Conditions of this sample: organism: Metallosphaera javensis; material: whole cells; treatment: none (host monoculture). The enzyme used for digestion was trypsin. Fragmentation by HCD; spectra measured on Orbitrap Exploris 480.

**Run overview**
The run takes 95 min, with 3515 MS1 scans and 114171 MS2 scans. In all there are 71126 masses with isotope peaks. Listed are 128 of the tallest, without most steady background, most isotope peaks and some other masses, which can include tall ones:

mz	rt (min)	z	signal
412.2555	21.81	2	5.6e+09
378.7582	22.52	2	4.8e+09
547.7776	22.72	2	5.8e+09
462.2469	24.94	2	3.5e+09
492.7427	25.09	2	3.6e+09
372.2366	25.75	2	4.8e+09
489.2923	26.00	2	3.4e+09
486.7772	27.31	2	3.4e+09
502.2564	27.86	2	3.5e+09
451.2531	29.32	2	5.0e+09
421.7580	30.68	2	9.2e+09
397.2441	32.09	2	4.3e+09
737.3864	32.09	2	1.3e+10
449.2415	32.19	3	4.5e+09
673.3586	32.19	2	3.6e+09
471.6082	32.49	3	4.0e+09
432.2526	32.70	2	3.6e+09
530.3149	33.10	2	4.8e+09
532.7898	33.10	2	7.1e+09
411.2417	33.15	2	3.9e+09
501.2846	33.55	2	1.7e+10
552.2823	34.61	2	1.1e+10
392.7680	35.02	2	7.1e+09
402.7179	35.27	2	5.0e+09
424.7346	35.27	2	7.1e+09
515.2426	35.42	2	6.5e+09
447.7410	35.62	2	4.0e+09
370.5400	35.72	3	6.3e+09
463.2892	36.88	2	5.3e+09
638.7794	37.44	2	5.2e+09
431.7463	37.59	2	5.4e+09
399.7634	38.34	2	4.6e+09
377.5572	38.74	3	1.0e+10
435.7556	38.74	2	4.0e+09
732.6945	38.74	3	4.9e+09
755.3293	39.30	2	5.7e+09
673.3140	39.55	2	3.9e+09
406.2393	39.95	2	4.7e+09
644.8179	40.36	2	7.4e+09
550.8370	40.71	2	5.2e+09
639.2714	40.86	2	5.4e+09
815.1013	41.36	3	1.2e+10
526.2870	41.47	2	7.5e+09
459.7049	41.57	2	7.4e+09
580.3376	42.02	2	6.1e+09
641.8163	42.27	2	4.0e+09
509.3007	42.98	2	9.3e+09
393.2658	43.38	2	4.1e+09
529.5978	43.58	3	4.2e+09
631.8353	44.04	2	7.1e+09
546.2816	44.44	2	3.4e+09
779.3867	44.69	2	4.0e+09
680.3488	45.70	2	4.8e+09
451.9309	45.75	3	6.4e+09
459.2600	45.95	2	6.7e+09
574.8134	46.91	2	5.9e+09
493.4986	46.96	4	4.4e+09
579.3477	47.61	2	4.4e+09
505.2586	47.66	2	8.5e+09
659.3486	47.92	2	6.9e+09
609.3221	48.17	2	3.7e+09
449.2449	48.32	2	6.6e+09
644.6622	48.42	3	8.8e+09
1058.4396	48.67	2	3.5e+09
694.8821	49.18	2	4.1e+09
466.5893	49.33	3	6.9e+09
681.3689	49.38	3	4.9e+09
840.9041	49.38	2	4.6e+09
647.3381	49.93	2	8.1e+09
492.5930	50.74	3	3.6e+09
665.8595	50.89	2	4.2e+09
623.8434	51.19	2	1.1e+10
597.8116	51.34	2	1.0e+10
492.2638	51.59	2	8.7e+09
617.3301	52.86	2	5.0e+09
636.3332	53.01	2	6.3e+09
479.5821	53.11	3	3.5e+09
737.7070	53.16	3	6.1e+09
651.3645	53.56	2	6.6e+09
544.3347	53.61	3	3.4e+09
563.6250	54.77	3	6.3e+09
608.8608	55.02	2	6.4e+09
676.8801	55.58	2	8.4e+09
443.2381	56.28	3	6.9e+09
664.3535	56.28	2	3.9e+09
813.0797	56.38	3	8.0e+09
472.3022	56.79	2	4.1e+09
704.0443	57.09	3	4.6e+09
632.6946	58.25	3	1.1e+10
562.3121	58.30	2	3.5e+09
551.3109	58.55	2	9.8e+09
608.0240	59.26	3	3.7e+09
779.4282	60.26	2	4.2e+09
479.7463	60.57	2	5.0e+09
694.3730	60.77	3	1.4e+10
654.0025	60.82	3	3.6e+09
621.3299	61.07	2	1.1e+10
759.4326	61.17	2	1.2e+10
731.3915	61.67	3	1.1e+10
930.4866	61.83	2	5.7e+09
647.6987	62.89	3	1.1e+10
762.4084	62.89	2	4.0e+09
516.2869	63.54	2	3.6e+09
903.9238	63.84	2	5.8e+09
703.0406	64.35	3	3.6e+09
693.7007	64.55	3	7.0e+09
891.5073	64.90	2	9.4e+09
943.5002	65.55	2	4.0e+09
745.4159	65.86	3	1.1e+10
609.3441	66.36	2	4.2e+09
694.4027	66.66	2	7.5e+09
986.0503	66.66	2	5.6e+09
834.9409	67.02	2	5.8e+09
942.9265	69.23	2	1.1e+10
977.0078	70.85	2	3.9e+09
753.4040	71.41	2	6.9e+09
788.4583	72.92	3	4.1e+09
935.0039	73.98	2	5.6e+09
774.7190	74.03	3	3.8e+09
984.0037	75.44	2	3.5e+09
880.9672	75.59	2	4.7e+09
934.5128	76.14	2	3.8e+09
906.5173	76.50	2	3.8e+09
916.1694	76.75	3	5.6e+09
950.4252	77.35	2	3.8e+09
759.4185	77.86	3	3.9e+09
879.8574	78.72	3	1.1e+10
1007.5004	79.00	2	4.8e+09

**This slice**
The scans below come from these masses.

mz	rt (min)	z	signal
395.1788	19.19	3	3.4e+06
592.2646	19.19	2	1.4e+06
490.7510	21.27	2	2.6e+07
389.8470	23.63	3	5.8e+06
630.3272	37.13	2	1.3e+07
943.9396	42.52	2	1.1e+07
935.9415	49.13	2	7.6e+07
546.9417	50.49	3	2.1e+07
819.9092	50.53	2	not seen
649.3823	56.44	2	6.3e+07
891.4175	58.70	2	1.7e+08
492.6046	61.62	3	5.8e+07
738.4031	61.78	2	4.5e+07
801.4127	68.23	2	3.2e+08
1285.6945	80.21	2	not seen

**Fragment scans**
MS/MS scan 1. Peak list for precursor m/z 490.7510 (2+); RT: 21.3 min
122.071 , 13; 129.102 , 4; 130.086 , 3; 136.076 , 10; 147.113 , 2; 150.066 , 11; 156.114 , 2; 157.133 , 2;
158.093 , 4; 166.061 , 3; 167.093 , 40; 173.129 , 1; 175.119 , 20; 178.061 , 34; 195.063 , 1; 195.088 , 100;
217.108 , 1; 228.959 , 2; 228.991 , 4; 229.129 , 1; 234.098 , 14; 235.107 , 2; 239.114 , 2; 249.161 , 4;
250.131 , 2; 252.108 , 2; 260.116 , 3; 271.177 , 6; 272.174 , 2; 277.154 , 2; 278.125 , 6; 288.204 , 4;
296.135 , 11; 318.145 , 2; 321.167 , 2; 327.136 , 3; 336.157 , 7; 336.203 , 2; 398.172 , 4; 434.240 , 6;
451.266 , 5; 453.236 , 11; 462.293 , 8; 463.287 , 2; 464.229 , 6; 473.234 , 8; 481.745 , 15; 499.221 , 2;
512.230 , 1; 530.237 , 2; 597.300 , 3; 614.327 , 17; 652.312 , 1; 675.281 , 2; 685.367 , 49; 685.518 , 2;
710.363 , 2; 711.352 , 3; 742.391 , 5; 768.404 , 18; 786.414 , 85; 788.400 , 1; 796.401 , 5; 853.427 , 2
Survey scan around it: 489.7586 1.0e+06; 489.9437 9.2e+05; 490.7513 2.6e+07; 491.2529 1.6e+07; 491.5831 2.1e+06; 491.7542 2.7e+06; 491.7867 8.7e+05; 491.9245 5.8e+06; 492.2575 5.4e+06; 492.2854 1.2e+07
Suggested sequence: GHTAYYIR 0.99
Explained peaks:
122.071 , 13 = ?; 129.102 , 4 = ?; 130.086 , 3 = ?; 136.076 , 10 = immonium Y; 147.113 , 2 = ?; 150.066 , 11 = ?; 156.114 , 2 = ?; 157.133 , 2 = ?;
158.093 , 4 = y1-NH3; 166.061 , 3 = ?; 167.093 , 40 = a2; 173.129 , 1 = ?; 175.119 , 20 = y1; 178.061 , 34 = ?; 195.063 , 1 = ?; 195.088 , 100 = b2;
217.108 , 1 = ?; 228.959 , 2 = ?; 228.991 , 4 = ?; 229.129 , 1 = ?; 234.098 , 14 = ?; 235.107 , 2 = int. AY; 239.114 , 2 = int. HT; 249.161 , 4 = int. YI-CO;
250.131 , 2 = ?; 252.108 , 2 = ?; 260.116 , 3 = ?; 271.177 , 6 = y2-NH3; 272.174 , 2 = ?; 277.154 , 2 = int. YI; 278.125 , 6 = b3-H2O; 288.204 , 4 = y2;
296.135 , 11 = b3; 318.145 , 2 = int. TAY-H2O; 321.167 , 2 = ?; 327.136 , 3 = int. YY; 336.157 , 7 = int. TAY; 336.203 , 2 = ?; 398.172 , 4 = int. AYY; 434.240 , 6 = y3-NH3;
451.266 , 5 = y3; 453.236 , 11 = y7-H2O 2+; 462.293 , 8 = ?; 463.287 , 2 = ?; 464.229 , 6 = ?; 473.234 , 8 = ?; 481.745 , 15 = precursor-H2O 2+; 499.221 , 2 = int. TAYY;
512.230 , 1 = b5-H2O; 530.237 , 2 = b5; 597.300 , 3 = y4-NH3; 614.327 , 17 = y4; 652.312 , 1 = ?; 675.281 , 2 = b6-H2O; 685.367 , 49 = y5; 685.518 , 2 = ?;
710.363 , 2 = ?; 711.352 , 3 = ?; 742.391 , 5 = ?; 768.404 , 18 = y6-H2O; 786.414 , 85 = y6; 788.400 , 1 = ?; 796.401 , 5 = ?; 853.427 , 2 = ?

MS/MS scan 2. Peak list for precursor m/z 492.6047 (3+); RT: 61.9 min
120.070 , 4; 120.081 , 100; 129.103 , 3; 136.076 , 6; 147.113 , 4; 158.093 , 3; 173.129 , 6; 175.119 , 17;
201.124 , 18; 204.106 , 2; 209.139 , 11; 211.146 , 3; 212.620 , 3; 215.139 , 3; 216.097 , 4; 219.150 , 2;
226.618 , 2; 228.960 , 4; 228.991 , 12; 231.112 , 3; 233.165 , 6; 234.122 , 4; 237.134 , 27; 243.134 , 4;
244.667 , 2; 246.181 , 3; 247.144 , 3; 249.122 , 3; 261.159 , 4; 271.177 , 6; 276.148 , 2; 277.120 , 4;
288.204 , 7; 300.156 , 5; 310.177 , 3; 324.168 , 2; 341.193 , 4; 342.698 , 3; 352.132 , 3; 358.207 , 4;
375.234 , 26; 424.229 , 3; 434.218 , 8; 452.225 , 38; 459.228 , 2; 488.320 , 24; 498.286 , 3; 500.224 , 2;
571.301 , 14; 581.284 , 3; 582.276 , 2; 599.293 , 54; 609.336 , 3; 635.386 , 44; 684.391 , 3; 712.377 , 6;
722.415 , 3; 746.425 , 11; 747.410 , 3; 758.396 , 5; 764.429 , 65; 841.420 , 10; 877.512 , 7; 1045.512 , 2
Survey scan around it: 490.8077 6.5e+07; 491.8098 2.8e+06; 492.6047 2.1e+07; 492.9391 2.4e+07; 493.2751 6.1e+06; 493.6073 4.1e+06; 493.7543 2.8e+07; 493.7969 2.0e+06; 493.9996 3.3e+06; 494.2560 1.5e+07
Suggested sequence: HVSQFIEFLSIR 0.99
Explained peaks:
120.070 , 4 = ?; 120.081 , 100 = immonium F; 129.103 , 3 = ?; 136.076 , 6 = ?; 147.113 , 4 = ?; 158.093 , 3 = y1-NH3; 173.129 , 6 = int. LS-CO; 175.119 , 17 = y1;
201.124 , 18 = int. LS; 204.106 , 2 = ?; 209.139 , 11 = a2; 211.146 , 3 = ?; 212.620 , 3 = ?; 215.139 , 3 = int. IE-CO; 216.097 , 4 = int. SQ; 219.150 , 2 = ?;
226.618 , 2 = b4 2+; 228.960 , 4 = ?; 228.991 , 12 = ?; 231.112 , 3 = ?; 233.165 , 6 = int. FI-CO; 234.122 , 4 = ?; 237.134 , 27 = b2; 243.134 , 4 = int. IE;
244.667 , 2 = y4 2+; 246.181 , 3 = ?; 247.144 , 3 = ?; 249.122 , 3 = int. EF-CO; 261.159 , 4 = int. FI; 271.177 , 6 = y2-NH3; 276.148 , 2 = ?; 277.120 , 4 = int. EF;
288.204 , 7 = y2; 300.156 , 5 = ?; 310.177 , 3 = ?; 324.168 , 2 = b3; 341.193 , 4 = ?; 342.698 , 3 = ?; 352.132 , 3 = ?; 358.207 , 4 = y3-NH3;
375.234 , 26 = y3; 424.229 , 3 = a4; 434.218 , 8 = b4-H2O; 452.225 , 38 = b4; 459.228 , 2 = ?; 488.320 , 24 = y4; 498.286 , 3 = ?; 500.224 , 2 = ?;
571.301 , 14 = a5; 581.284 , 3 = b5-H2O; 582.276 , 2 = ?; 599.293 , 54 = b5; 609.336 , 3 = ?; 635.386 , 44 = y5; 684.391 , 3 = ?; 712.377 , 6 = b6;
722.415 , 3 = ?; 746.425 , 11 = y6-H2O; 747.410 , 3 = y6-NH3; 758.396 , 5 = ?; 764.429 , 65 = y6; 841.420 , 10 = b7; 877.512 , 7 = y7; 1045.512 , 2 = ?

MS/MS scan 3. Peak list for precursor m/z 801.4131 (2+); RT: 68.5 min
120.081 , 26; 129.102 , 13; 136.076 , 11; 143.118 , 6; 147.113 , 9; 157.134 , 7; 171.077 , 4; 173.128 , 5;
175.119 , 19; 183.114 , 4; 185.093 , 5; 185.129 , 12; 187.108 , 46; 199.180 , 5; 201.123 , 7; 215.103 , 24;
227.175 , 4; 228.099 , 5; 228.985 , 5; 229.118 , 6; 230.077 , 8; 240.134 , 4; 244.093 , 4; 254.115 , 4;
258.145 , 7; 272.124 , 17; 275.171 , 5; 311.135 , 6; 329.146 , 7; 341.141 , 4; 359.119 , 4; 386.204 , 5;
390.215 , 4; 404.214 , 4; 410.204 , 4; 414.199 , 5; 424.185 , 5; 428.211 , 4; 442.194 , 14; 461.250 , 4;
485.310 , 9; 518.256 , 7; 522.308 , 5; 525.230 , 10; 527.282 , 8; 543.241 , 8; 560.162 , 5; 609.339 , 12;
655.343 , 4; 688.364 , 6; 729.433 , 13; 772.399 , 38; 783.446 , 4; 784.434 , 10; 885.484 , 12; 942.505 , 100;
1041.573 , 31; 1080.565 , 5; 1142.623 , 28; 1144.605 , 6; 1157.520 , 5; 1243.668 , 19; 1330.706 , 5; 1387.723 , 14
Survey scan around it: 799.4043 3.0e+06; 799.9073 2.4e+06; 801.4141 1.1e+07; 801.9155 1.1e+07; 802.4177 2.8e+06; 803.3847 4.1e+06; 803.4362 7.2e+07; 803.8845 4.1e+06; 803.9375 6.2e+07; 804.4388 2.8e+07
Suggested sequence: DVGSTTVGIYSSFIR 0.99
Explained peaks:
120.081 , 26 = immonium F; 129.102 , 13 = ?; 136.076 , 11 = immonium Y; 143.118 , 6 = ?; 147.113 , 9 = ?; 157.134 , 7 = ?; 171.077 , 4 = ?; 173.128 , 5 = int. TV-CO;
175.119 , 19 = y1; 183.114 , 4 = int. TV-H2O; 185.093 , 5 = ?; 185.129 , 12 = ?; 187.108 , 46 = a2; 199.180 , 5 = ?; 201.123 , 7 = int. TV; 215.103 , 24 = b2;
227.175 , 4 = ?; 228.099 , 5 = ?; 228.985 , 5 = ?; 229.118 , 6 = ?; 230.077 , 8 = ?; 240.134 , 4 = int. TVG-H2O; 244.093 , 4 = ?; 254.115 , 4 = b3-H2O;
258.145 , 7 = int. TVG; 272.124 , 17 = b3; 275.171 , 5 = ?; 311.135 , 6 = ?; 329.146 , 7 = ?; 341.141 , 4 = ?; 359.119 , 4 = ?; 386.204 , 5 = ?;
390.215 , 4 = ?; 404.214 , 4 = ?; 410.204 , 4 = ?; 414.199 , 5 = ?; 424.185 , 5 = ?; 428.211 , 4 = ?; 442.194 , 14 = b5-H2O; 461.250 , 4 = ?;
485.310 , 9 = ?; 518.256 , 7 = ?; 522.308 , 5 = y4; 525.230 , 10 = ?; 527.282 , 8 = ?; 543.241 , 8 = b6-H2O; 560.162 , 5 = ?; 609.339 , 12 = y5;
655.343 , 4 = ?; 688.364 , 6 = ?; 729.433 , 13 = ?; 772.399 , 38 = y6; 783.446 , 4 = ?; 784.434 , 10 = ?; 885.484 , 12 = y7; 942.505 , 100 = y8;
1041.573 , 31 = y9; 1080.565 , 5 = ?; 1142.623 , 28 = y10; 1144.605 , 6 = ?; 1157.520 , 5 = ?; 1243.668 , 19 = y11; 1330.706 , 5 = y12; 1387.723 , 14 = y13

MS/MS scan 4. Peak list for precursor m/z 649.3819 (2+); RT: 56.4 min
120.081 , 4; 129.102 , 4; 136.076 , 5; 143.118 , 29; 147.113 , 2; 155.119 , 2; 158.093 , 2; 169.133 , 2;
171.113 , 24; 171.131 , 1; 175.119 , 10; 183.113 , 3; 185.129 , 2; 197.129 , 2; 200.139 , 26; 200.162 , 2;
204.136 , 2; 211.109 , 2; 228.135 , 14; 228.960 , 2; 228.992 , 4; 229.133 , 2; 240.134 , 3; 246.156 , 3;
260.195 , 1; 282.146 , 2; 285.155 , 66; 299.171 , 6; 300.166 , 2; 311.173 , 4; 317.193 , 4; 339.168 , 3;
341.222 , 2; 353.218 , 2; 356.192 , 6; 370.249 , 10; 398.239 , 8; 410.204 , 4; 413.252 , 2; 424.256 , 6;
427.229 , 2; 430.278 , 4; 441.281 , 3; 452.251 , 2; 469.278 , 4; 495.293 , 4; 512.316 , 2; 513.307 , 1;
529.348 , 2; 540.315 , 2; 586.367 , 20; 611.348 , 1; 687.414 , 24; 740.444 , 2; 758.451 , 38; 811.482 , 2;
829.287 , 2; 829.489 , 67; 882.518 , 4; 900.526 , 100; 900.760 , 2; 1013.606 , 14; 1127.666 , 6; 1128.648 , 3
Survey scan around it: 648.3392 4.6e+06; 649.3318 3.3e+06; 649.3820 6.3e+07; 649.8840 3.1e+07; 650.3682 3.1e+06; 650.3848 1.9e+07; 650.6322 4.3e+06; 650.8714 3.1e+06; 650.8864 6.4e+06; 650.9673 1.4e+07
Suggested sequence: GINIAAATGVLAAR 0.99
Explained peaks:
120.081 , 4 = ?; 129.102 , 4 = ?; 136.076 , 5 = ?; 143.118 , 29 = a2; 147.113 , 2 = ?; 155.119 , 2 = ?; 158.093 , 2 = y1-NH3; 169.133 , 2 = ?;
171.113 , 24 = b2; 171.131 , 1 = ?; 175.119 , 10 = y1; 183.113 , 3 = ?; 185.129 , 2 = int. IA; 197.129 , 2 = ?; 200.139 , 26 = int. IN-CO; 200.162 , 2 = ?;
204.136 , 2 = ?; 211.109 , 2 = ?; 228.135 , 14 = int. IN; 228.960 , 2 = ?; 228.992 , 4 = ?; 229.133 , 2 = ?; 240.134 , 3 = ?; 246.156 , 3 = y2;
260.195 , 1 = ?; 282.146 , 2 = ?; 285.155 , 66 = b3; 299.171 , 6 = int. NIA; 300.166 , 2 = y3-NH3; 311.173 , 4 = ?; 317.193 , 4 = y3; 339.168 , 3 = ?;
341.222 , 2 = ?; 353.218 , 2 = ?; 356.192 , 6 = ?; 370.249 , 10 = ?; 398.239 , 8 = b4; 410.204 , 4 = ?; 413.252 , 2 = y4-NH3; 424.256 , 6 = ?;
427.229 , 2 = ?; 430.278 , 4 = y4; 441.281 , 3 = a5; 452.251 , 2 = b5-NH3; 469.278 , 4 = b5; 495.293 , 4 = ?; 512.316 , 2 = y5-NH3; 513.307 , 1 = ?;
529.348 , 2 = y5; 540.315 , 2 = b6; 586.367 , 20 = y6; 611.348 , 1 = b7; 687.414 , 24 = y7; 740.444 , 2 = y8-H2O; 758.451 , 38 = y8; 811.482 , 2 = y9-H2O;
829.287 , 2 = ?; 829.489 , 67 = y9; 882.518 , 4 = y10-H2O; 900.526 , 100 = y10; 900.760 , 2 = ?; 1013.606 , 14 = y11; 1127.666 , 6 = ?; 1128.648 , 3 = ?

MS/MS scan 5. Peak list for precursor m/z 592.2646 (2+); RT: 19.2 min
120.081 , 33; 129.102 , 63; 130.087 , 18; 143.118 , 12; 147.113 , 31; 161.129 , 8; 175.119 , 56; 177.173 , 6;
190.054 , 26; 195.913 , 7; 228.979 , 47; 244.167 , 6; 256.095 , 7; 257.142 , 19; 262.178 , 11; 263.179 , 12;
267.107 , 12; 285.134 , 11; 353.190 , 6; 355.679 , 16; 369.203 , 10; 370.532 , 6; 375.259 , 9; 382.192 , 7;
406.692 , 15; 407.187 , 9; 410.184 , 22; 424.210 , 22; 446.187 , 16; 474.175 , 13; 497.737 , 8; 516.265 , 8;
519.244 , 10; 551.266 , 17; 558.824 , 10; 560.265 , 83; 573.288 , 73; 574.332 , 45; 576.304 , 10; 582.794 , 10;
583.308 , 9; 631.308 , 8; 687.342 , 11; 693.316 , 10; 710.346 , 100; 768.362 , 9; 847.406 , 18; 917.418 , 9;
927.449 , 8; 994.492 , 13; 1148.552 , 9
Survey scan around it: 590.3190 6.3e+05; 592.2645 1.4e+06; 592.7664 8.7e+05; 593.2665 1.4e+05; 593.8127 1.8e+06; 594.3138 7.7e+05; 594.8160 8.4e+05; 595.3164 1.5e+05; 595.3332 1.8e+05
Suggested sequence: [+42.0106]-M[+15.9949]FHHGFGHR 0.99
Explained peaks:
120.081 , 33 = immonium F; 129.102 , 63 = ?; 130.087 , 18 = ?; 143.118 , 12 = ?; 147.113 , 31 = ?; 161.129 , 8 = ?; 175.119 , 56 = y1; 177.173 , 6 = ?;
190.054 , 26 = b1; 195.913 , 7 = ?; 228.979 , 47 = ?; 244.167 , 6 = ?; 256.095 , 7 = ?; 257.142 , 19 = int. FH-CO; 262.178 , 11 = ?; 263.179 , 12 = ?;
267.107 , 12 = ?; 285.134 , 11 = int. FH; 353.190 , 6 = ?; 355.679 , 16 = y6 2+; 369.203 , 10 = y3; 370.532 , 6 = ?; 375.259 , 9 = ?; 382.192 , 7 = ?;
406.692 , 15 = ?; 407.187 , 9 = ?; 410.184 , 22 = b3-CH4SO; 424.210 , 22 = y7 2+; 446.187 , 16 = a3; 474.175 , 13 = b3; 497.737 , 8 = y8 2+; 516.265 , 8 = y4;
519.244 , 10 = ?; 551.266 , 17 = ?; 558.824 , 10 = ?; 560.265 , 83 = precursor-CH4SO 2+; 573.288 , 73 = y5; 574.332 , 45 = ?; 576.304 , 10 = ?; 582.794 , 10 = ?;
583.308 , 9 = ?; 631.308 , 8 = ?; 687.342 , 11 = ?; 693.316 , 10 = y6-NH3; 710.346 , 100 = y6; 768.362 , 9 = ?; 847.406 , 18 = y7; 917.418 , 9 = ?;
927.449 , 8 = ?; 994.492 , 13 = y8; 1148.552 , 9 = ?

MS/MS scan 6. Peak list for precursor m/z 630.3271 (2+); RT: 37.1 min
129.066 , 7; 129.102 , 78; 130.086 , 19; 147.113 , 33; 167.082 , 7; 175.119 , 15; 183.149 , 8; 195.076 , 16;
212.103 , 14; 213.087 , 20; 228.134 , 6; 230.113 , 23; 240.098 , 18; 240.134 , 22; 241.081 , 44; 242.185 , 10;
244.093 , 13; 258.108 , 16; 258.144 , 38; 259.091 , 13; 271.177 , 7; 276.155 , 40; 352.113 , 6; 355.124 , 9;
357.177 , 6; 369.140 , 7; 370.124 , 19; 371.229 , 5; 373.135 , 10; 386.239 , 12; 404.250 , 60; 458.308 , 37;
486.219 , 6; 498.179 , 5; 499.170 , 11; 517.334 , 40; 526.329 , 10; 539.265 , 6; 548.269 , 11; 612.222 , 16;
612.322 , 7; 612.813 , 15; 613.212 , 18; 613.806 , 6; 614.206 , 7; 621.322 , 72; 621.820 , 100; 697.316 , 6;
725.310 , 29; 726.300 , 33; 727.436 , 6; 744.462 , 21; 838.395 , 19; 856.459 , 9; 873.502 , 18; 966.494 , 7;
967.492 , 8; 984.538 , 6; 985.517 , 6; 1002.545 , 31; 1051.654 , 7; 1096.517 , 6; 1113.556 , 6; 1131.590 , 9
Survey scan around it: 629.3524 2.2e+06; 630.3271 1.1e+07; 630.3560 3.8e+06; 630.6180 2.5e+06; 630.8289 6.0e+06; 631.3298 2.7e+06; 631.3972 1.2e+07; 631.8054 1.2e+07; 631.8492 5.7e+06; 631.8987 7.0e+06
Suggested sequence: QEEENIIKEK 0.99
Explained peaks:
129.066 , 7 = ?; 129.102 , 78 = y1-H2O; 130.086 , 19 = y1-NH3; 147.113 , 33 = y1; 167.082 , 7 = ?; 175.119 , 15 = ?; 183.149 , 8 = ?; 195.076 , 16 = ?;
212.103 , 14 = ?; 213.087 , 20 = ?; 228.134 , 6 = int. NI; 230.113 , 23 = a2; 240.098 , 18 = b2-H2O; 240.134 , 22 = ?; 241.081 , 44 = b2-NH3; 242.185 , 10 = int. IK;
244.093 , 13 = int. EN; 258.108 , 16 = b2; 258.144 , 38 = y2-H2O; 259.091 , 13 = int. EE; 271.177 , 7 = ?; 276.155 , 40 = y2; 352.113 , 6 = ?; 355.124 , 9 = int. EEN-H2O;
357.177 , 6 = int. ENI; 369.140 , 7 = b3-H2O; 370.124 , 19 = b3-NH3; 371.229 , 5 = int. IKE; 373.135 , 10 = int. EEN; 386.239 , 12 = y3-H2O; 404.250 , 60 = y3; 458.308 , 37 = ?;
486.219 , 6 = int. EENI; 498.179 , 5 = b4-H2O; 499.170 , 11 = b4-NH3; 517.334 , 40 = y4; 526.329 , 10 = ?; 539.265 , 6 = ?; 548.269 , 11 = b9-H2O 2+; 612.222 , 16 = b5-H2O;
612.322 , 7 = ?; 612.813 , 15 = ?; 613.212 , 18 = b5-NH3; 613.806 , 6 = ?; 614.206 , 7 = ?; 621.322 , 72 = precursor-H2O 2+; 621.820 , 100 = precursor-NH3 2+; 697.316 , 6 = ?;
725.310 , 29 = b6-H2O; 726.300 , 33 = b6-NH3; 727.436 , 6 = y6-NH3; 744.462 , 21 = y6; 838.395 , 19 = b7-H2O; 856.459 , 9 = ?; 873.502 , 18 = y7; 966.494 , 7 = b8-H2O;
967.492 , 8 = b8-H2O iso1; 984.538 , 6 = y8-H2O; 985.517 , 6 = y8-NH3; 1002.545 , 31 = y8; 1051.654 , 7 = ?; 1096.517 , 6 = b9-NH3; 1113.556 , 6 = ?; 1131.590 , 9 = y9

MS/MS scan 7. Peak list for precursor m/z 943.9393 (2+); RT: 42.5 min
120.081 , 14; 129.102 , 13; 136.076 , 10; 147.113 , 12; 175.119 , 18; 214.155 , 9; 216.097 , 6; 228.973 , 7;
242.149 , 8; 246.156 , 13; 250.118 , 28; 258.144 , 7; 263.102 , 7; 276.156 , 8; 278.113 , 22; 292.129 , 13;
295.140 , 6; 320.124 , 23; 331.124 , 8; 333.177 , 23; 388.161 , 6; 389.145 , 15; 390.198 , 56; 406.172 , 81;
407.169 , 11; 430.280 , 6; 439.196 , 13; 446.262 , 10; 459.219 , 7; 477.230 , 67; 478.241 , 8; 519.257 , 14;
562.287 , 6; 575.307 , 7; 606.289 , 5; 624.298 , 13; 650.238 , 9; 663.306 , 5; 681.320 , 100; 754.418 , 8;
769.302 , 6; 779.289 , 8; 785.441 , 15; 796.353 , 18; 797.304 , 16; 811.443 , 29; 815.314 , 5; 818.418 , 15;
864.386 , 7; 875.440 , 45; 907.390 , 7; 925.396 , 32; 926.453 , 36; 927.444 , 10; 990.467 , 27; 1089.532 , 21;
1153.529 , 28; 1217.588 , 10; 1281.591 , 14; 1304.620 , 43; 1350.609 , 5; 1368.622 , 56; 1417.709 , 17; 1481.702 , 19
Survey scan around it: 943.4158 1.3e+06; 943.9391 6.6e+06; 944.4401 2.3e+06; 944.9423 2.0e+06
Suggested sequence: NYQISQYDGPGSM[+15.9949]AIAR 0.99
Explained peaks:
120.081 , 14 = ?; 129.102 , 13 = ?; 136.076 , 10 = immonium Y; 147.113 , 12 = ?; 175.119 , 18 = y1; 214.155 , 9 = ?; 216.097 , 6 = ?; 228.973 , 7 = ?;
242.149 , 8 = ?; 246.156 , 13 = y2; 250.118 , 28 = a2; 258.144 , 7 = ?; 263.102 , 7 = ?; 276.156 , 8 = ?; 278.113 , 22 = b2; 292.129 , 13 = ?;
295.140 , 6 = ?; 320.124 , 23 = ?; 331.124 , 8 = ?; 333.177 , 23 = ?; 388.161 , 6 = b3-H2O; 389.145 , 15 = b3-NH3; 390.198 , 56 = ?; 406.172 , 81 = b3;
407.169 , 11 = ?; 430.280 , 6 = y4; 439.196 , 13 = ?; 446.262 , 10 = ?; 459.219 , 7 = ?; 477.230 , 67 = ?; 478.241 , 8 = ?; 519.257 , 14 = b4;
562.287 , 6 = ?; 575.307 , 7 = ?; 606.289 , 5 = b5; 624.298 , 13 = ?; 650.238 , 9 = ?; 663.306 , 5 = ?; 681.320 , 100 = ?; 754.418 , 8 = y8-CH4SO;
769.302 , 6 = ?; 779.289 , 8 = ?; 785.441 , 15 = ?; 796.353 , 18 = ?; 797.304 , 16 = ?; 811.443 , 29 = y9-CH4SO; 815.314 , 5 = ?; 818.418 , 15 = y8;
864.386 , 7 = ?; 875.440 , 45 = y9; 907.390 , 7 = ?; 925.396 , 32 = ?; 926.453 , 36 = ?; 927.444 , 10 = ?; 990.467 , 27 = y10; 1089.532 , 21 = y11-CH4SO;
1153.529 , 28 = y11; 1217.588 , 10 = y12-CH4SO; 1281.591 , 14 = y12; 1304.620 , 43 = y13-CH4SO; 1350.609 , 5 = y13-H2O; 1368.622 , 56 = y13; 1417.709 , 17 = y14-CH4SO; 1481.702 , 19 = y14

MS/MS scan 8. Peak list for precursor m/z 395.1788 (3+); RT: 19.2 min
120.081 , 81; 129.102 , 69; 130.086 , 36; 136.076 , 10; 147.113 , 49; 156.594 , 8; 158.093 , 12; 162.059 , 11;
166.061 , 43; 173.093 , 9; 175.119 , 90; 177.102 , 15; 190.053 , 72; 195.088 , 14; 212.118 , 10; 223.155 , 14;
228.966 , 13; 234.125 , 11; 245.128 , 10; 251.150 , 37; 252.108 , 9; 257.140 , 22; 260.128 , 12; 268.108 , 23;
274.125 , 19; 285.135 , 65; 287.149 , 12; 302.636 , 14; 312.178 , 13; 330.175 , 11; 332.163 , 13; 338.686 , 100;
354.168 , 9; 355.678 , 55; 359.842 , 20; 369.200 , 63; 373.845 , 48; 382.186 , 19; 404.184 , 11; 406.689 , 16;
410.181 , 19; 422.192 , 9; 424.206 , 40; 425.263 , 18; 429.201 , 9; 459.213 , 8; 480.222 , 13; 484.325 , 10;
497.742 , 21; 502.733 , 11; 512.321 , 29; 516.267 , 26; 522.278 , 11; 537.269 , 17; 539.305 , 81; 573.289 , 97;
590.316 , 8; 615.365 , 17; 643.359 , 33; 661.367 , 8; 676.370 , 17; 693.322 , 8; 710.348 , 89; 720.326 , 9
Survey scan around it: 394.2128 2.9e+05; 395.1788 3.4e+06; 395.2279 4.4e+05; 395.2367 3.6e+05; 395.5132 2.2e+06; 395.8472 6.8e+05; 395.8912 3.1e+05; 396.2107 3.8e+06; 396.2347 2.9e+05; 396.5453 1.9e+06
Same neutral mass as scan 5, at another charge and at about the same time. Recurring here: scan 5's y1, y3, y4, y5, y6, y6 2+, y7 2+ and y8 2+.
Suggested sequence: [+42.0106]-M[+15.9949]FHHGFGHR 0.99
Explained peaks:
120.081 , 81 = immonium F; 129.102 , 69 = ?; 130.086 , 36 = ?; 136.076 , 10 = ?; 147.113 , 49 = ?; 156.594 , 8 = y2 2+; 158.093 , 12 = y1-NH3; 162.059 , 11 = a1;
166.061 , 43 = ?; 173.093 , 9 = ?; 175.119 , 90 = y1; 177.102 , 15 = ?; 190.053 , 72 = b1; 195.088 , 14 = ?; 212.118 , 10 = ?; 223.155 , 14 = ?;
228.966 , 13 = ?; 234.125 , 11 = ?; 245.128 , 10 = ?; 251.150 , 37 = ?; 252.108 , 9 = ?; 257.140 , 22 = ?; 260.128 , 12 = ?; 268.108 , 23 = ?;
274.125 , 19 = ?; 285.135 , 65 = ?; 287.149 , 12 = y5 2+; 302.636 , 14 = ?; 312.178 , 13 = y2; 330.175 , 11 = ?; 332.163 , 13 = y8 3+; 338.686 , 100 = ?;
354.168 , 9 = ?; 355.678 , 55 = y6 2+; 359.842 , 20 = ?; 369.200 , 63 = y3; 373.845 , 48 = precursor-CH4SO 3+; 382.186 , 19 = ?; 404.184 , 11 = ?; 406.689 , 16 = ?;
410.181 , 19 = b3-CH4SO; 422.192 , 9 = int. FHH; 424.206 , 40 = y7 2+; 425.263 , 18 = ?; 429.201 , 9 = ?; 459.213 , 8 = ?; 480.222 , 13 = ?; 484.325 , 10 = ?;
497.742 , 21 = y8 2+; 502.733 , 11 = ?; 512.321 , 29 = ?; 516.267 , 26 = y4; 522.278 , 11 = ?; 537.269 , 17 = ?; 539.305 , 81 = ?; 573.289 , 97 = y5;
590.316 , 8 = ?; 615.365 , 17 = ?; 643.359 , 33 = ?; 661.367 , 8 = ?; 676.370 , 17 = ?; 693.322 , 8 = y6-NH3; 710.348 , 89 = y6; 720.326 , 9 = ?

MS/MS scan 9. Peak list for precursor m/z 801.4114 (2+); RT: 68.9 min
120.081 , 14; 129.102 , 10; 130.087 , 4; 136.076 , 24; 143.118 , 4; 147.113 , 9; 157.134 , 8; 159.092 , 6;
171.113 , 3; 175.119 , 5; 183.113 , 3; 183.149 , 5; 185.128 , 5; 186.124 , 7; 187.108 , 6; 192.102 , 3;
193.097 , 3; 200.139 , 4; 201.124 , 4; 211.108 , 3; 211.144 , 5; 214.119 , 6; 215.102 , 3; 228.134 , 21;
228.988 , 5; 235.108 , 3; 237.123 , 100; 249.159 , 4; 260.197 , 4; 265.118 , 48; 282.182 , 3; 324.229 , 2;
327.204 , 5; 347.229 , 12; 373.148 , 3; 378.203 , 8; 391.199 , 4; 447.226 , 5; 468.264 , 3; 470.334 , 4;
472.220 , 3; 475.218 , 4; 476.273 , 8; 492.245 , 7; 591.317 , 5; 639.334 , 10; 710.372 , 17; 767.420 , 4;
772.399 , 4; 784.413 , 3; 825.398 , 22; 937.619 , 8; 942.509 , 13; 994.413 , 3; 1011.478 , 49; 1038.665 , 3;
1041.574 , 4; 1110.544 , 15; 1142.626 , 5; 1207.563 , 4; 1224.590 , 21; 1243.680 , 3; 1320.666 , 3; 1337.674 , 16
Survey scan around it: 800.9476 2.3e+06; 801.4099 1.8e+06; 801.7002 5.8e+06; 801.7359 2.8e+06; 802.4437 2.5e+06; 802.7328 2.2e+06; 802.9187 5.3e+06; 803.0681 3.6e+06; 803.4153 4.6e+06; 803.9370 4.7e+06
Same precursor as scan 3 and at about the same time. The peaks in common include that scan's b2, y1, y6, y8, y9, y10 and y11.
Suggested sequence: DVGSTTVGIYSSFIR 0.90
Explained peaks:
120.081 , 14 = immonium F; 129.102 , 10 = ?; 130.087 , 4 = ?; 136.076 , 24 = immonium Y; 143.118 , 4 = ?; 147.113 , 9 = ?; 157.134 , 8 = ?; 159.092 , 6 = ?;
171.113 , 3 = ?; 175.119 , 5 = y1; 183.113 , 3 = ?; 183.149 , 5 = ?; 185.128 , 5 = ?; 186.124 , 7 = ?; 187.108 , 6 = a2; 192.102 , 3 = ?;
193.097 , 3 = ?; 200.139 , 4 = ?; 201.124 , 4 = ?; 211.108 , 3 = ?; 211.144 , 5 = ?; 214.119 , 6 = ?; 215.102 , 3 = b2; 228.134 , 21 = ?;
228.988 , 5 = ?; 235.108 , 3 = ?; 237.123 , 100 = ?; 249.159 , 4 = ?; 260.197 , 4 = ?; 265.118 , 48 = ?; 282.182 , 3 = ?; 324.229 , 2 = ?;
327.204 , 5 = ?; 347.229 , 12 = ?; 373.148 , 3 = ?; 378.203 , 8 = ?; 391.199 , 4 = ?; 447.226 , 5 = ?; 468.264 , 3 = ?; 470.334 , 4 = ?;
472.220 , 3 = ?; 475.218 , 4 = ?; 476.273 , 8 = ?; 492.245 , 7 = ?; 591.317 , 5 = y5-H2O; 639.334 , 10 = ?; 710.372 , 17 = ?; 767.420 , 4 = ?;
772.399 , 4 = y6; 784.413 , 3 = ?; 825.398 , 22 = ?; 937.619 , 8 = ?; 942.509 , 13 = y8; 994.413 , 3 = ?; 1011.478 , 49 = ?; 1038.665 , 3 = ?;
1041.574 , 4 = y9; 1110.544 , 15 = ?; 1142.626 , 5 = y10; 1207.563 , 4 = ?; 1224.590 , 21 = ?; 1243.680 , 3 = y11; 1320.666 , 3 = ?; 1337.674 , 16 = ?
Probable co-eluting peptide: TYLNVWDAYESLK (2+), giving 147.113: y1, 260.197: y2, 265.118: b2, 347.229: y3, 378.203: b3, 476.273: y4, 492.245: b4, 639.334: y5, 710.372: y6, 825.398: y7, 1011.478: y8, 1110.544: y9, 1224.590: y10, 1337.674: y11

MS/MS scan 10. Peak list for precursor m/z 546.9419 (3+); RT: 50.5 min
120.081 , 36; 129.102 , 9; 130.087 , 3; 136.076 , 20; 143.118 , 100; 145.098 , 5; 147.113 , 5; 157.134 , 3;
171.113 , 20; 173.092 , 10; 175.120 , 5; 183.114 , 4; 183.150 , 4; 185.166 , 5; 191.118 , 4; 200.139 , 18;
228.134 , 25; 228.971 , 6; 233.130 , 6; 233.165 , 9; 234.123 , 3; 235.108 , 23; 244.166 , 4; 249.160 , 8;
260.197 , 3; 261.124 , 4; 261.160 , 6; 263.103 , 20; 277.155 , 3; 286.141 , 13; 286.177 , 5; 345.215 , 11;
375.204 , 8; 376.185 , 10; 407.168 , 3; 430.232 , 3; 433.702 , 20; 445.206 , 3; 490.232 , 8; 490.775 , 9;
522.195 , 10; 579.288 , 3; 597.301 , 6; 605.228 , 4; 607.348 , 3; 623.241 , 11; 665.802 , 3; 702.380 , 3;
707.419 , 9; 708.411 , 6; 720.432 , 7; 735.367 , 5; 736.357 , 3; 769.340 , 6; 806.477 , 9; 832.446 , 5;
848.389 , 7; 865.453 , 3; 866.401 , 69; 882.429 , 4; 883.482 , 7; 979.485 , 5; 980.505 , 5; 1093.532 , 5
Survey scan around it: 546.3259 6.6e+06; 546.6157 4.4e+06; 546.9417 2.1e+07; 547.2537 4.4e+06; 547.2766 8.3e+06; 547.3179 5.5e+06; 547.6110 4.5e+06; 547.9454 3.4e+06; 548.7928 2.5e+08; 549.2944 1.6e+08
Suggested sequence: GIDFINIPGDHDTPK 0.99
Explained peaks:
120.081 , 36 = immonium F; 129.102 , 9 = y1-H2O; 130.087 , 3 = y1-NH3; 136.076 , 20 = ?; 143.118 , 100 = a2; 145.098 , 5 = ?; 147.113 , 5 = y1; 157.134 , 3 = ?;
171.113 , 20 = b2; 173.092 , 10 = ?; 175.120 , 5 = ?; 183.114 , 4 = ?; 183.150 , 4 = ?; 185.166 , 5 = ?; 191.118 , 4 = ?; 200.139 , 18 = int. IN-CO;
228.134 , 25 = int. IN; 228.971 , 6 = ?; 233.130 , 6 = ?; 233.165 , 9 = int. FI-CO; 234.123 , 3 = ?; 235.108 , 23 = int. DF-CO; 244.166 , 4 = y2; 249.160 , 8 = ?;
260.197 , 3 = ?; 261.124 , 4 = ?; 261.160 , 6 = int. FI; 263.103 , 20 = int. DF; 277.155 , 3 = ?; 286.141 , 13 = b3; 286.177 , 5 = ?; 345.215 , 11 = y3;
375.204 , 8 = int. FIN; 376.185 , 10 = int. IDF; 407.168 , 3 = int. PGDH; 430.232 , 3 = ?; 433.702 , 20 = y8 2+; 445.206 , 3 = ?; 490.232 , 8 = int. DFIN; 490.775 , 9 = ?;
522.195 , 10 = int. PGDHD; 579.288 , 3 = y5-H2O; 597.301 , 6 = y5; 605.228 , 4 = ?; 607.348 , 3 = ?; 623.241 , 11 = int. PGDHDT; 665.802 , 3 = ?; 702.380 , 3 = ?;
707.419 , 9 = ?; 708.411 , 6 = ?; 720.432 , 7 = ?; 735.367 , 5 = ?; 736.357 , 3 = ?; 769.340 , 6 = ?; 806.477 , 9 = ?; 832.446 , 5 = ?;
848.389 , 7 = y8-H2O; 865.453 , 3 = ?; 866.401 , 69 = y8; 882.429 , 4 = ?; 883.482 , 7 = ?; 979.485 , 5 = y9; 980.505 , 5 = ?; 1093.532 , 5 = y10

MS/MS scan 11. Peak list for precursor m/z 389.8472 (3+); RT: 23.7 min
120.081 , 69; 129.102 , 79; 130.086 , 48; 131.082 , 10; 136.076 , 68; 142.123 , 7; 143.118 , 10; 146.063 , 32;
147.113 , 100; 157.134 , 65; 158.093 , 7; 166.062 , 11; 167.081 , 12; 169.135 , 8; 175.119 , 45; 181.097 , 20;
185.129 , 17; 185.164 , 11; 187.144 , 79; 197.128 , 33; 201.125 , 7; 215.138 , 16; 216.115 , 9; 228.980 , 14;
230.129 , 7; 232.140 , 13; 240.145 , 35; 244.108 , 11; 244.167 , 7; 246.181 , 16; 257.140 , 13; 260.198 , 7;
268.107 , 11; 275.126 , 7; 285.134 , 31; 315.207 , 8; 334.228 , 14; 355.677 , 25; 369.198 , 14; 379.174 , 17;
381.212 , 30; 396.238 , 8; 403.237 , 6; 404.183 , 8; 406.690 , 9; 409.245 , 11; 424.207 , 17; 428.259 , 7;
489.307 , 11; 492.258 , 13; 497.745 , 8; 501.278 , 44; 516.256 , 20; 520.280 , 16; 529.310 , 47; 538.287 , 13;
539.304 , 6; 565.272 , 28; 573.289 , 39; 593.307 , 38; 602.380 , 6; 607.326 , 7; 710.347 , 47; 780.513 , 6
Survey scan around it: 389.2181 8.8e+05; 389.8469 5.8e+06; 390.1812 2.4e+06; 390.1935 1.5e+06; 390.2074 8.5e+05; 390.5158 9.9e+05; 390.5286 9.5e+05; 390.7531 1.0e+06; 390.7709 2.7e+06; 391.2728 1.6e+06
Compared with scan 8, the neutral mass is about 15.99 Da lighter. Shared peaks include that scan's y1, y3, y5, y6, y6 2+, y7 2+ and y8 2+.
Suggested sequence: [+42.0106]-MFHHGFGHR 0.99
Explained peaks:
120.081 , 69 = immonium F; 129.102 , 79 = ?; 130.086 , 48 = ?; 131.082 , 10 = ?; 136.076 , 68 = ?; 142.123 , 7 = ?; 143.118 , 10 = ?; 146.063 , 32 = a1;
147.113 , 100 = ?; 157.134 , 65 = ?; 158.093 , 7 = y1-NH3; 166.062 , 11 = ?; 167.081 , 12 = ?; 169.135 , 8 = ?; 175.119 , 45 = y1; 181.097 , 20 = ?;
185.129 , 17 = ?; 185.164 , 11 = ?; 187.144 , 79 = ?; 197.128 , 33 = ?; 201.125 , 7 = ?; 215.138 , 16 = ?; 216.115 , 9 = ?; 228.980 , 14 = ?;
230.129 , 7 = ?; 232.140 , 13 = ?; 240.145 , 35 = ?; 244.108 , 11 = ?; 244.167 , 7 = ?; 246.181 , 16 = ?; 257.140 , 13 = ?; 260.198 , 7 = ?;
268.107 , 11 = ?; 275.126 , 7 = ?; 285.134 , 31 = ?; 315.207 , 8 = ?; 334.228 , 14 = ?; 355.677 , 25 = y6 2+; 369.198 , 14 = y3; 379.174 , 17 = ?;
381.212 , 30 = ?; 396.238 , 8 = ?; 403.237 , 6 = ?; 404.183 , 8 = ?; 406.690 , 9 = ?; 409.245 , 11 = ?; 424.207 , 17 = y7 2+; 428.259 , 7 = ?;
489.307 , 11 = ?; 492.258 , 13 = ?; 497.745 , 8 = y8 2+; 501.278 , 44 = ?; 516.256 , 20 = ?; 520.280 , 16 = ?; 529.310 , 47 = ?; 538.287 , 13 = ?;
539.304 , 6 = ?; 565.272 , 28 = ?; 573.289 , 39 = y5; 593.307 , 38 = ?; 602.380 , 6 = ?; 607.326 , 7 = ?; 710.347 , 47 = y6; 780.513 , 6 = ?

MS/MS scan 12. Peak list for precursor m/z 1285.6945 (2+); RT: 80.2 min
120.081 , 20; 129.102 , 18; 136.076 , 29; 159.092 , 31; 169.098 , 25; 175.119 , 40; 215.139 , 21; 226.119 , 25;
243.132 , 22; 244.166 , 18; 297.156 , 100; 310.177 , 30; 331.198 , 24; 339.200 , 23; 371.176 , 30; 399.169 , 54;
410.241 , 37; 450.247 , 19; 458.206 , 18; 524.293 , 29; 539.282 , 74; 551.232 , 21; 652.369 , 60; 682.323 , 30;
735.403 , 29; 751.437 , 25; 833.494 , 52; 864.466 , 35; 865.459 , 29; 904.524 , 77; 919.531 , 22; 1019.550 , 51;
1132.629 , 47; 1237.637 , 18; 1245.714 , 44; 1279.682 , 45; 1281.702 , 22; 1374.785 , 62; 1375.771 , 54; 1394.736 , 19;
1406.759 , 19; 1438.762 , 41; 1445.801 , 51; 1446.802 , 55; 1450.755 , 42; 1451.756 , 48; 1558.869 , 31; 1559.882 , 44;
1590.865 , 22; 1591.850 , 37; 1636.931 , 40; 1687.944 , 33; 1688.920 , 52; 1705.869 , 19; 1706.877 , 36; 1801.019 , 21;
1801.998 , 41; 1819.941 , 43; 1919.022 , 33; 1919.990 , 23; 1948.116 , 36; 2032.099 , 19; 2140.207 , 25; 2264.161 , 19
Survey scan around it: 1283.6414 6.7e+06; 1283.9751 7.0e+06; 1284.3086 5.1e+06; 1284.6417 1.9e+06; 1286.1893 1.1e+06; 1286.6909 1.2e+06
Suggested sequence: ASNASPQLLELAELLDAPVITTFR picked at isotope +1 0.60 or ASNASPQ[+0.9840]LLELAELLDAPVITTFR 0.05 or other 0.35
Explained peaks under the best match:
120.081 , 20 = immonium F; 129.102 , 18 = ?; 136.076 , 29 = ?; 159.092 , 31 = ?; 169.098 , 25 = ?; 175.119 , 40 = y1; 215.139 , 21 = ?; 226.119 , 25 = ?;
243.132 , 22 = ?; 244.166 , 18 = ?; 297.156 , 100 = ?; 310.177 , 30 = ?; 331.198 , 24 = ?; 339.200 , 23 = int. PQL; 371.176 , 30 = ?; 399.169 , 54 = ?;
410.241 , 37 = ?; 450.247 , 19 = ?; 458.206 , 18 = ?; 524.293 , 29 = y4; 539.282 , 74 = ?; 551.232 , 21 = ?; 652.369 , 60 = ?; 682.323 , 30 = ?;
735.403 , 29 = ?; 751.437 , 25 = ?; 833.494 , 52 = y7; 864.466 , 35 = b9-H2O; 865.459 , 29 = b9-NH3; 904.524 , 77 = y8; 919.531 , 22 = ?; 1019.550 , 51 = y9;
1132.629 , 47 = y10; 1237.637 , 18 = ?; 1245.714 , 44 = y11; 1279.682 , 45 = ?; 1281.702 , 22 = ?; 1374.785 , 62 = y12; 1375.771 , 54 = ?; 1394.736 , 19 = ?;
1406.759 , 19 = ?; 1438.762 , 41 = ?; 1445.801 , 51 = y13; 1446.802 , 55 = y13 iso1; 1450.755 , 42 = ?; 1451.756 , 48 = ?; 1558.869 , 31 = y14; 1559.882 , 44 = y14 iso1;
1590.865 , 22 = ?; 1591.850 , 37 = ?; 1636.931 , 40 = ?; 1687.944 , 33 = y15; 1688.920 , 52 = ?; 1705.869 , 19 = ?; 1706.877 , 36 = ?; 1801.019 , 21 = y16;
1801.998 , 41 = ?; 1819.941 , 43 = ?; 1919.022 , 33 = ?; 1919.990 , 23 = ?; 1948.116 , 36 = ?; 2032.099 , 19 = ?; 2140.207 , 25 = ?; 2264.161 , 19 = ?

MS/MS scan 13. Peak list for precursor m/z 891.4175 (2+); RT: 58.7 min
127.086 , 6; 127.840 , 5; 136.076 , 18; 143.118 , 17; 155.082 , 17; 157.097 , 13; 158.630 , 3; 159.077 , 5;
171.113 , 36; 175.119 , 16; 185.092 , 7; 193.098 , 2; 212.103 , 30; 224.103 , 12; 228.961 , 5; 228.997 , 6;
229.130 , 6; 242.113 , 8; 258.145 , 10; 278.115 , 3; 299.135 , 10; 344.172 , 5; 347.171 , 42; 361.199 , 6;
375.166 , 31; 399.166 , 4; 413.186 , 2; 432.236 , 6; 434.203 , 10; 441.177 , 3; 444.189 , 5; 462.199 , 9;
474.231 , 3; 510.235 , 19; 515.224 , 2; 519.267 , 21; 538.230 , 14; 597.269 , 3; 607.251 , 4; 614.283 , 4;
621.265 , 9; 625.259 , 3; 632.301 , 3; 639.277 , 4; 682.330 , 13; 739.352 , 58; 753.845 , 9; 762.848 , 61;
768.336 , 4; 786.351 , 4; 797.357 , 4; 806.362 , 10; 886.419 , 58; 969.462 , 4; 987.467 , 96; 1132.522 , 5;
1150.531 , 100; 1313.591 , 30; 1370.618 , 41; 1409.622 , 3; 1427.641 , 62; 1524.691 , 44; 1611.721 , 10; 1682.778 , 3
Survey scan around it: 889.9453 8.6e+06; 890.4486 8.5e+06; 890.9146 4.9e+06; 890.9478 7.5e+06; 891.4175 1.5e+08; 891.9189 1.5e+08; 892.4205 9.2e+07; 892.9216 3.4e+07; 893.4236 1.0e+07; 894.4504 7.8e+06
Suggested sequence: VASPGGYYTFGYSAWR 0.99
Explained peaks:
127.086 , 6 = int. PG-CO; 127.840 , 5 = ?; 136.076 , 18 = immonium Y; 143.118 , 17 = a2; 155.082 , 17 = int. PG; 157.097 , 13 = int. SP-CO; 158.630 , 3 = ?; 159.077 , 5 = int. AS;
171.113 , 36 = b2; 175.119 , 16 = y1; 185.092 , 7 = int. SP; 193.098 , 2 = ?; 212.103 , 30 = int. PGG; 224.103 , 12 = int. SPG-H2O; 228.961 , 5 = ?; 228.997 , 6 = ?;
229.130 , 6 = ?; 242.113 , 8 = int. SPG; 258.145 , 10 = b3; 278.115 , 3 = int. GGY; 299.135 , 10 = int. SPGG; 344.172 , 5 = y2-NH3; 347.171 , 42 = ?; 361.199 , 6 = y2;
375.166 , 31 = int. PGGY; 399.166 , 4 = ?; 413.186 , 2 = ?; 432.236 , 6 = y3; 434.203 , 10 = ?; 441.177 , 3 = int. GGYY; 444.189 , 5 = ?; 462.199 , 9 = ?;
474.231 , 3 = ?; 510.235 , 19 = ?; 515.224 , 2 = ?; 519.267 , 21 = y4; 538.230 , 14 = int. PGGYY; 597.269 , 3 = ?; 607.251 , 4 = ?; 614.283 , 4 = ?;
621.265 , 9 = ?; 625.259 , 3 = ?; 632.301 , 3 = b7; 639.277 , 4 = int. PGGYYT; 682.330 , 13 = y5; 739.352 , 58 = y6; 753.845 , 9 = y13-H2O 2+; 762.848 , 61 = y13 2+;
768.336 , 4 = ?; 786.351 , 4 = ?; 797.357 , 4 = y14-H2O 2+; 806.362 , 10 = y14 2+; 886.419 , 58 = y7; 969.462 , 4 = y8-H2O; 987.467 , 96 = y8; 1132.522 , 5 = y9-H2O;
1150.531 , 100 = y9; 1313.591 , 30 = y10; 1370.618 , 41 = y11; 1409.622 , 3 = y12-H2O; 1427.641 , 62 = y12; 1524.691 , 44 = y13; 1611.721 , 10 = y14; 1682.778 , 3 = ?

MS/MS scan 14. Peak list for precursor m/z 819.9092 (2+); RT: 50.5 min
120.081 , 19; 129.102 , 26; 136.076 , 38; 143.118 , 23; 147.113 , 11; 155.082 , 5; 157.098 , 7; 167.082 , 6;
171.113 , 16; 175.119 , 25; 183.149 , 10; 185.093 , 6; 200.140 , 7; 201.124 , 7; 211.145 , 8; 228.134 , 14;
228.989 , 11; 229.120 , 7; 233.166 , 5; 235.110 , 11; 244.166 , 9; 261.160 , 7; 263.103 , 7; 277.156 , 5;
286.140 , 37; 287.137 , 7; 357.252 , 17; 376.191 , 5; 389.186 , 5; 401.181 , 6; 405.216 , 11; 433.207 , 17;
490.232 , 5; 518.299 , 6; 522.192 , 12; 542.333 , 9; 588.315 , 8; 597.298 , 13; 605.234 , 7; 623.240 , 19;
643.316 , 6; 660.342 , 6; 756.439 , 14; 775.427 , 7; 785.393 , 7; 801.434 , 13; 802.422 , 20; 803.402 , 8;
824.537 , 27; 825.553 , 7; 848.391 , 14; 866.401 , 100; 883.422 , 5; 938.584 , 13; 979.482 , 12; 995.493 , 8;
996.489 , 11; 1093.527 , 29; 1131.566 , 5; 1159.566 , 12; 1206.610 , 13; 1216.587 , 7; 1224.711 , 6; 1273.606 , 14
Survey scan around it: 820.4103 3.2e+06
Same neutral mass as scan 10, in a different charge state and at about the same time. Recurring here: scan 10's b2, b3, y1, y2, y5, y8, y9 and y10.
Suggested sequence: GIDFINIPGDHDTPK 0.99
Explained peaks:
120.081 , 19 = immonium F; 129.102 , 26 = y1-H2O; 136.076 , 38 = ?; 143.118 , 23 = a2; 147.113 , 11 = y1; 155.082 , 5 = ?; 157.098 , 7 = ?; 167.082 , 6 = ?;
171.113 , 16 = b2; 175.119 , 25 = ?; 183.149 , 10 = ?; 185.093 , 6 = ?; 200.140 , 7 = ?; 201.124 , 7 = ?; 211.145 , 8 = ?; 228.134 , 14 = ?;
228.989 , 11 = ?; 229.120 , 7 = ?; 233.166 , 5 = ?; 235.110 , 11 = ?; 244.166 , 9 = y2; 261.160 , 7 = ?; 263.103 , 7 = ?; 277.156 , 5 = ?;
286.140 , 37 = b3; 287.137 , 7 = ?; 357.252 , 17 = ?; 376.191 , 5 = ?; 389.186 , 5 = ?; 401.181 , 6 = ?; 405.216 , 11 = a4; 433.207 , 17 = b4;
490.232 , 5 = int. DFIN; 518.299 , 6 = ?; 522.192 , 12 = int. PGDHD; 542.333 , 9 = ?; 588.315 , 8 = ?; 597.298 , 13 = y5; 605.234 , 7 = ?; 623.240 , 19 = int. PGDHDT;
643.316 , 6 = b6-NH3; 660.342 , 6 = b6; 756.439 , 14 = ?; 775.427 , 7 = ?; 785.393 , 7 = ?; 801.434 , 13 = ?; 802.422 , 20 = ?; 803.402 , 8 = ?;
824.537 , 27 = ?; 825.553 , 7 = ?; 848.391 , 14 = y8-H2O; 866.401 , 100 = y8; 883.422 , 5 = ?; 938.584 , 13 = ?; 979.482 , 12 = y9; 995.493 , 8 = ?;
996.489 , 11 = ?; 1093.527 , 29 = y10; 1131.566 , 5 = ?; 1159.566 , 12 = ?; 1206.610 , 13 = y11; 1216.587 , 7 = ?; 1224.711 , 6 = ?; 1273.606 , 14 = ?

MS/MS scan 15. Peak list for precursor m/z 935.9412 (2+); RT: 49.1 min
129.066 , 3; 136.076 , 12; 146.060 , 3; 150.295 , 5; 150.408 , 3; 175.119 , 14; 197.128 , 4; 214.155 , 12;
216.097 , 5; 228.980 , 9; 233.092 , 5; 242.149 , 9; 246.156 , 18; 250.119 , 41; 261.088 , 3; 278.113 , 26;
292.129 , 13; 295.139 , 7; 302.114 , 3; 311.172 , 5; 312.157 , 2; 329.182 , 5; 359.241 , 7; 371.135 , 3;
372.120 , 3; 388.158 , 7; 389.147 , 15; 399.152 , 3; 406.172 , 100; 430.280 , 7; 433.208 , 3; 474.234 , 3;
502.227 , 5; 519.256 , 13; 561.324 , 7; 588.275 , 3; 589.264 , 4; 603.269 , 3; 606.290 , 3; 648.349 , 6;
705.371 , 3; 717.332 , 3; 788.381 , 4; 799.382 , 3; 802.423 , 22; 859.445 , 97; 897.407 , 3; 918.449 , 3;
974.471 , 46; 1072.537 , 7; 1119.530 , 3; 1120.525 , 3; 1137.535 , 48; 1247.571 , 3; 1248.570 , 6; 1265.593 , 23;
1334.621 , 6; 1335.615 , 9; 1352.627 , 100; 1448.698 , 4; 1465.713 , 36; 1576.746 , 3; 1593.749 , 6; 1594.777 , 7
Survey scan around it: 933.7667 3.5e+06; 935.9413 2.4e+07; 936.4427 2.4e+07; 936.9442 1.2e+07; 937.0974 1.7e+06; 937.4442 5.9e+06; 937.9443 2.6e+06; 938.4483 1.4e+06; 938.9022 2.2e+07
Against scan 7, the neutral mass is about 16.00 Da lighter. The peaks in common include that scan's b2, b3, b4, b5, y1, y2 and y4. Shifted by that mass: scan 7's y8 to 802.423, y9 to 859.445, y10 to 974.471, y11 to 1137.535, y12 to 1265.593.
Suggested sequence: NYQISQYDGPGSMAIAR 0.99
Explained peaks:
129.066 , 3 = ?; 136.076 , 12 = immonium Y; 146.060 , 3 = ?; 150.295 , 5 = ?; 150.408 , 3 = ?; 175.119 , 14 = y1; 197.128 , 4 = ?; 214.155 , 12 = int. QI-CO;
216.097 , 5 = int. SQ; 228.980 , 9 = ?; 233.092 , 5 = ?; 242.149 , 9 = int. QI; 246.156 , 18 = y2; 250.119 , 41 = a2; 261.088 , 3 = b2-NH3; 278.113 , 26 = b2;
292.129 , 13 = int. YQ; 295.139 , 7 = ?; 302.114 , 3 = ?; 311.172 , 5 = int. QIS-H2O; 312.157 , 2 = ?; 329.182 , 5 = int. QIS; 359.241 , 7 = y3; 371.135 , 3 = ?;
372.120 , 3 = ?; 388.158 , 7 = b3-H2O; 389.147 , 15 = b3-NH3; 399.152 , 3 = ?; 406.172 , 100 = b3; 430.280 , 7 = y4; 433.208 , 3 = ?; 474.234 , 3 = ?;
502.227 , 5 = b4-NH3; 519.256 , 13 = b4; 561.324 , 7 = y5; 588.275 , 3 = b5-H2O; 589.264 , 4 = b5-NH3; 603.269 , 3 = ?; 606.290 , 3 = b5; 648.349 , 6 = y6;
705.371 , 3 = y7; 717.332 , 3 = ?; 788.381 , 4 = y15-H2O 2+; 799.382 , 3 = ?; 802.423 , 22 = y8; 859.445 , 97 = y9; 897.407 , 3 = b7; 918.449 , 3 = ?;
974.471 , 46 = y10; 1072.537 , 7 = ?; 1119.530 , 3 = y11-H2O; 1120.525 , 3 = y11-H2O iso1; 1137.535 , 48 = y11; 1247.571 , 3 = ?; 1248.570 , 6 = y12-NH3; 1265.593 , 23 = y12;
1334.621 , 6 = y13-H2O; 1335.615 , 9 = y13-H2O iso1; 1352.627 , 100 = y13; 1448.698 , 4 = ?; 1465.713 , 36 = y14; 1576.746 , 3 = y15-NH3; 1593.749 , 6 = ?; 1594.777 , 7 = ?

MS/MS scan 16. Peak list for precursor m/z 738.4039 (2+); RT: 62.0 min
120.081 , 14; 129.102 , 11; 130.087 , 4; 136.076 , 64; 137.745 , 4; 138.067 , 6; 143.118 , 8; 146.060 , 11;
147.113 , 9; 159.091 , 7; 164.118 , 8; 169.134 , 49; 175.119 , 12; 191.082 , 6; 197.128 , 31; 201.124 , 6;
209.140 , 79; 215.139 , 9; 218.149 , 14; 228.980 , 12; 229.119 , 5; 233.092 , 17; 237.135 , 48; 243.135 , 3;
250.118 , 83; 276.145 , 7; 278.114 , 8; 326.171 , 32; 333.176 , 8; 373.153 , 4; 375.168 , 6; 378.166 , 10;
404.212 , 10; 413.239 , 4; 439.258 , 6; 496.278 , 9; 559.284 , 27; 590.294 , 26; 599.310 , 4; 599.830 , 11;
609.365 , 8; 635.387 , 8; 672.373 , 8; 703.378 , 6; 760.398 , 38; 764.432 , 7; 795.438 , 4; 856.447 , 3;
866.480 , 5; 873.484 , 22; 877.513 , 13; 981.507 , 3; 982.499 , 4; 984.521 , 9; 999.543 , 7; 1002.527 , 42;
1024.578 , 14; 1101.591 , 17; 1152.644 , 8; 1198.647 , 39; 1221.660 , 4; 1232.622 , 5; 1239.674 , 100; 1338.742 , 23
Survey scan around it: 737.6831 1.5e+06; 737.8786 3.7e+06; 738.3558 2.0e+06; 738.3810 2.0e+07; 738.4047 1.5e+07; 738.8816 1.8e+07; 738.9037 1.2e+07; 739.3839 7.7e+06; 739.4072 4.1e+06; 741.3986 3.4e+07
Same neutral mass as scan 2, in a different charge state and at about the same time. Recurring here: scan 2's b2, y1, y5, y6 and y7.
Suggested sequence: HVSQFIEFLSIR 0.99
Explained peaks:
120.081 , 14 = immonium F; 129.102 , 11 = ?; 130.087 , 4 = ?; 136.076 , 64 = ?; 137.745 , 4 = ?; 138.067 , 6 = ?; 143.118 , 8 = ?; 146.060 , 11 = ?;
147.113 , 9 = ?; 159.091 , 7 = ?; 164.118 , 8 = ?; 169.134 , 49 = ?; 175.119 , 12 = y1; 191.082 , 6 = ?; 197.128 , 31 = ?; 201.124 , 6 = ?;
209.140 , 79 = a2; 215.139 , 9 = ?; 218.149 , 14 = ?; 228.980 , 12 = ?; 229.119 , 5 = ?; 233.092 , 17 = ?; 237.135 , 48 = b2; 243.135 , 3 = ?;
250.118 , 83 = ?; 276.145 , 7 = ?; 278.114 , 8 = ?; 326.171 , 32 = ?; 333.176 , 8 = ?; 373.153 , 4 = ?; 375.168 , 6 = ?; 378.166 , 10 = ?;
404.212 , 10 = ?; 413.239 , 4 = ?; 439.258 , 6 = y7 2+; 496.278 , 9 = ?; 559.284 , 27 = ?; 590.294 , 26 = ?; 599.310 , 4 = ?; 599.830 , 11 = ?;
609.365 , 8 = ?; 635.387 , 8 = y5; 672.373 , 8 = ?; 703.378 , 6 = ?; 760.398 , 38 = ?; 764.432 , 7 = y6; 795.438 , 4 = ?; 856.447 , 3 = ?;
866.480 , 5 = ?; 873.484 , 22 = ?; 877.513 , 13 = y7; 981.507 , 3 = ?; 982.499 , 4 = ?; 984.521 , 9 = ?; 999.543 , 7 = ?; 1002.527 , 42 = ?;
1024.578 , 14 = y8; 1101.591 , 17 = ?; 1152.644 , 8 = y9; 1198.647 , 39 = ?; 1221.660 , 4 = y10-H2O; 1232.622 , 5 = ?; 1239.674 , 100 = y10; 1338.742 , 23 = y11
Probable co-eluting peptide: VDYVDLVIPSNNK (2+), giving 147.113: y1, 378.166: b3, 559.284: y5, 999.543: y9, 1101.591: b10

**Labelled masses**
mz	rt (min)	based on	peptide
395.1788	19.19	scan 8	[+42.0106]-M[+15.9949]FHHGFGHR
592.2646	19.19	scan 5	[+42.0106]-M[+15.9949]FHHGFGHR
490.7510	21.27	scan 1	GHTAYYIR
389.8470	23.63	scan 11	[+42.0106]-MFHHGFGHR
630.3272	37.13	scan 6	QEEENIIKEK
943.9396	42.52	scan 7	NYQISQYDGPGSM[+15.9949]AIAR
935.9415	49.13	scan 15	NYQISQYDGPGSMAIAR
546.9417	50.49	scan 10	GIDFINIPGDHDTPK
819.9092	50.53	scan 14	GIDFINIPGDHDTPK
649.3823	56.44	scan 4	GINIAAATGVLAAR
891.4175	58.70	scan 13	VASPGGYYTFGYSAWR
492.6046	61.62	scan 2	HVSQFIEFLSIR
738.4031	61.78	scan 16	HVSQFIEFLSIR
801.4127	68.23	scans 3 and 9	DVGSTTVGIYSSFIR
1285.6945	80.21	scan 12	ASNASPQLLELAELLDAPVITTFR picked at isotope +1 (uncertain)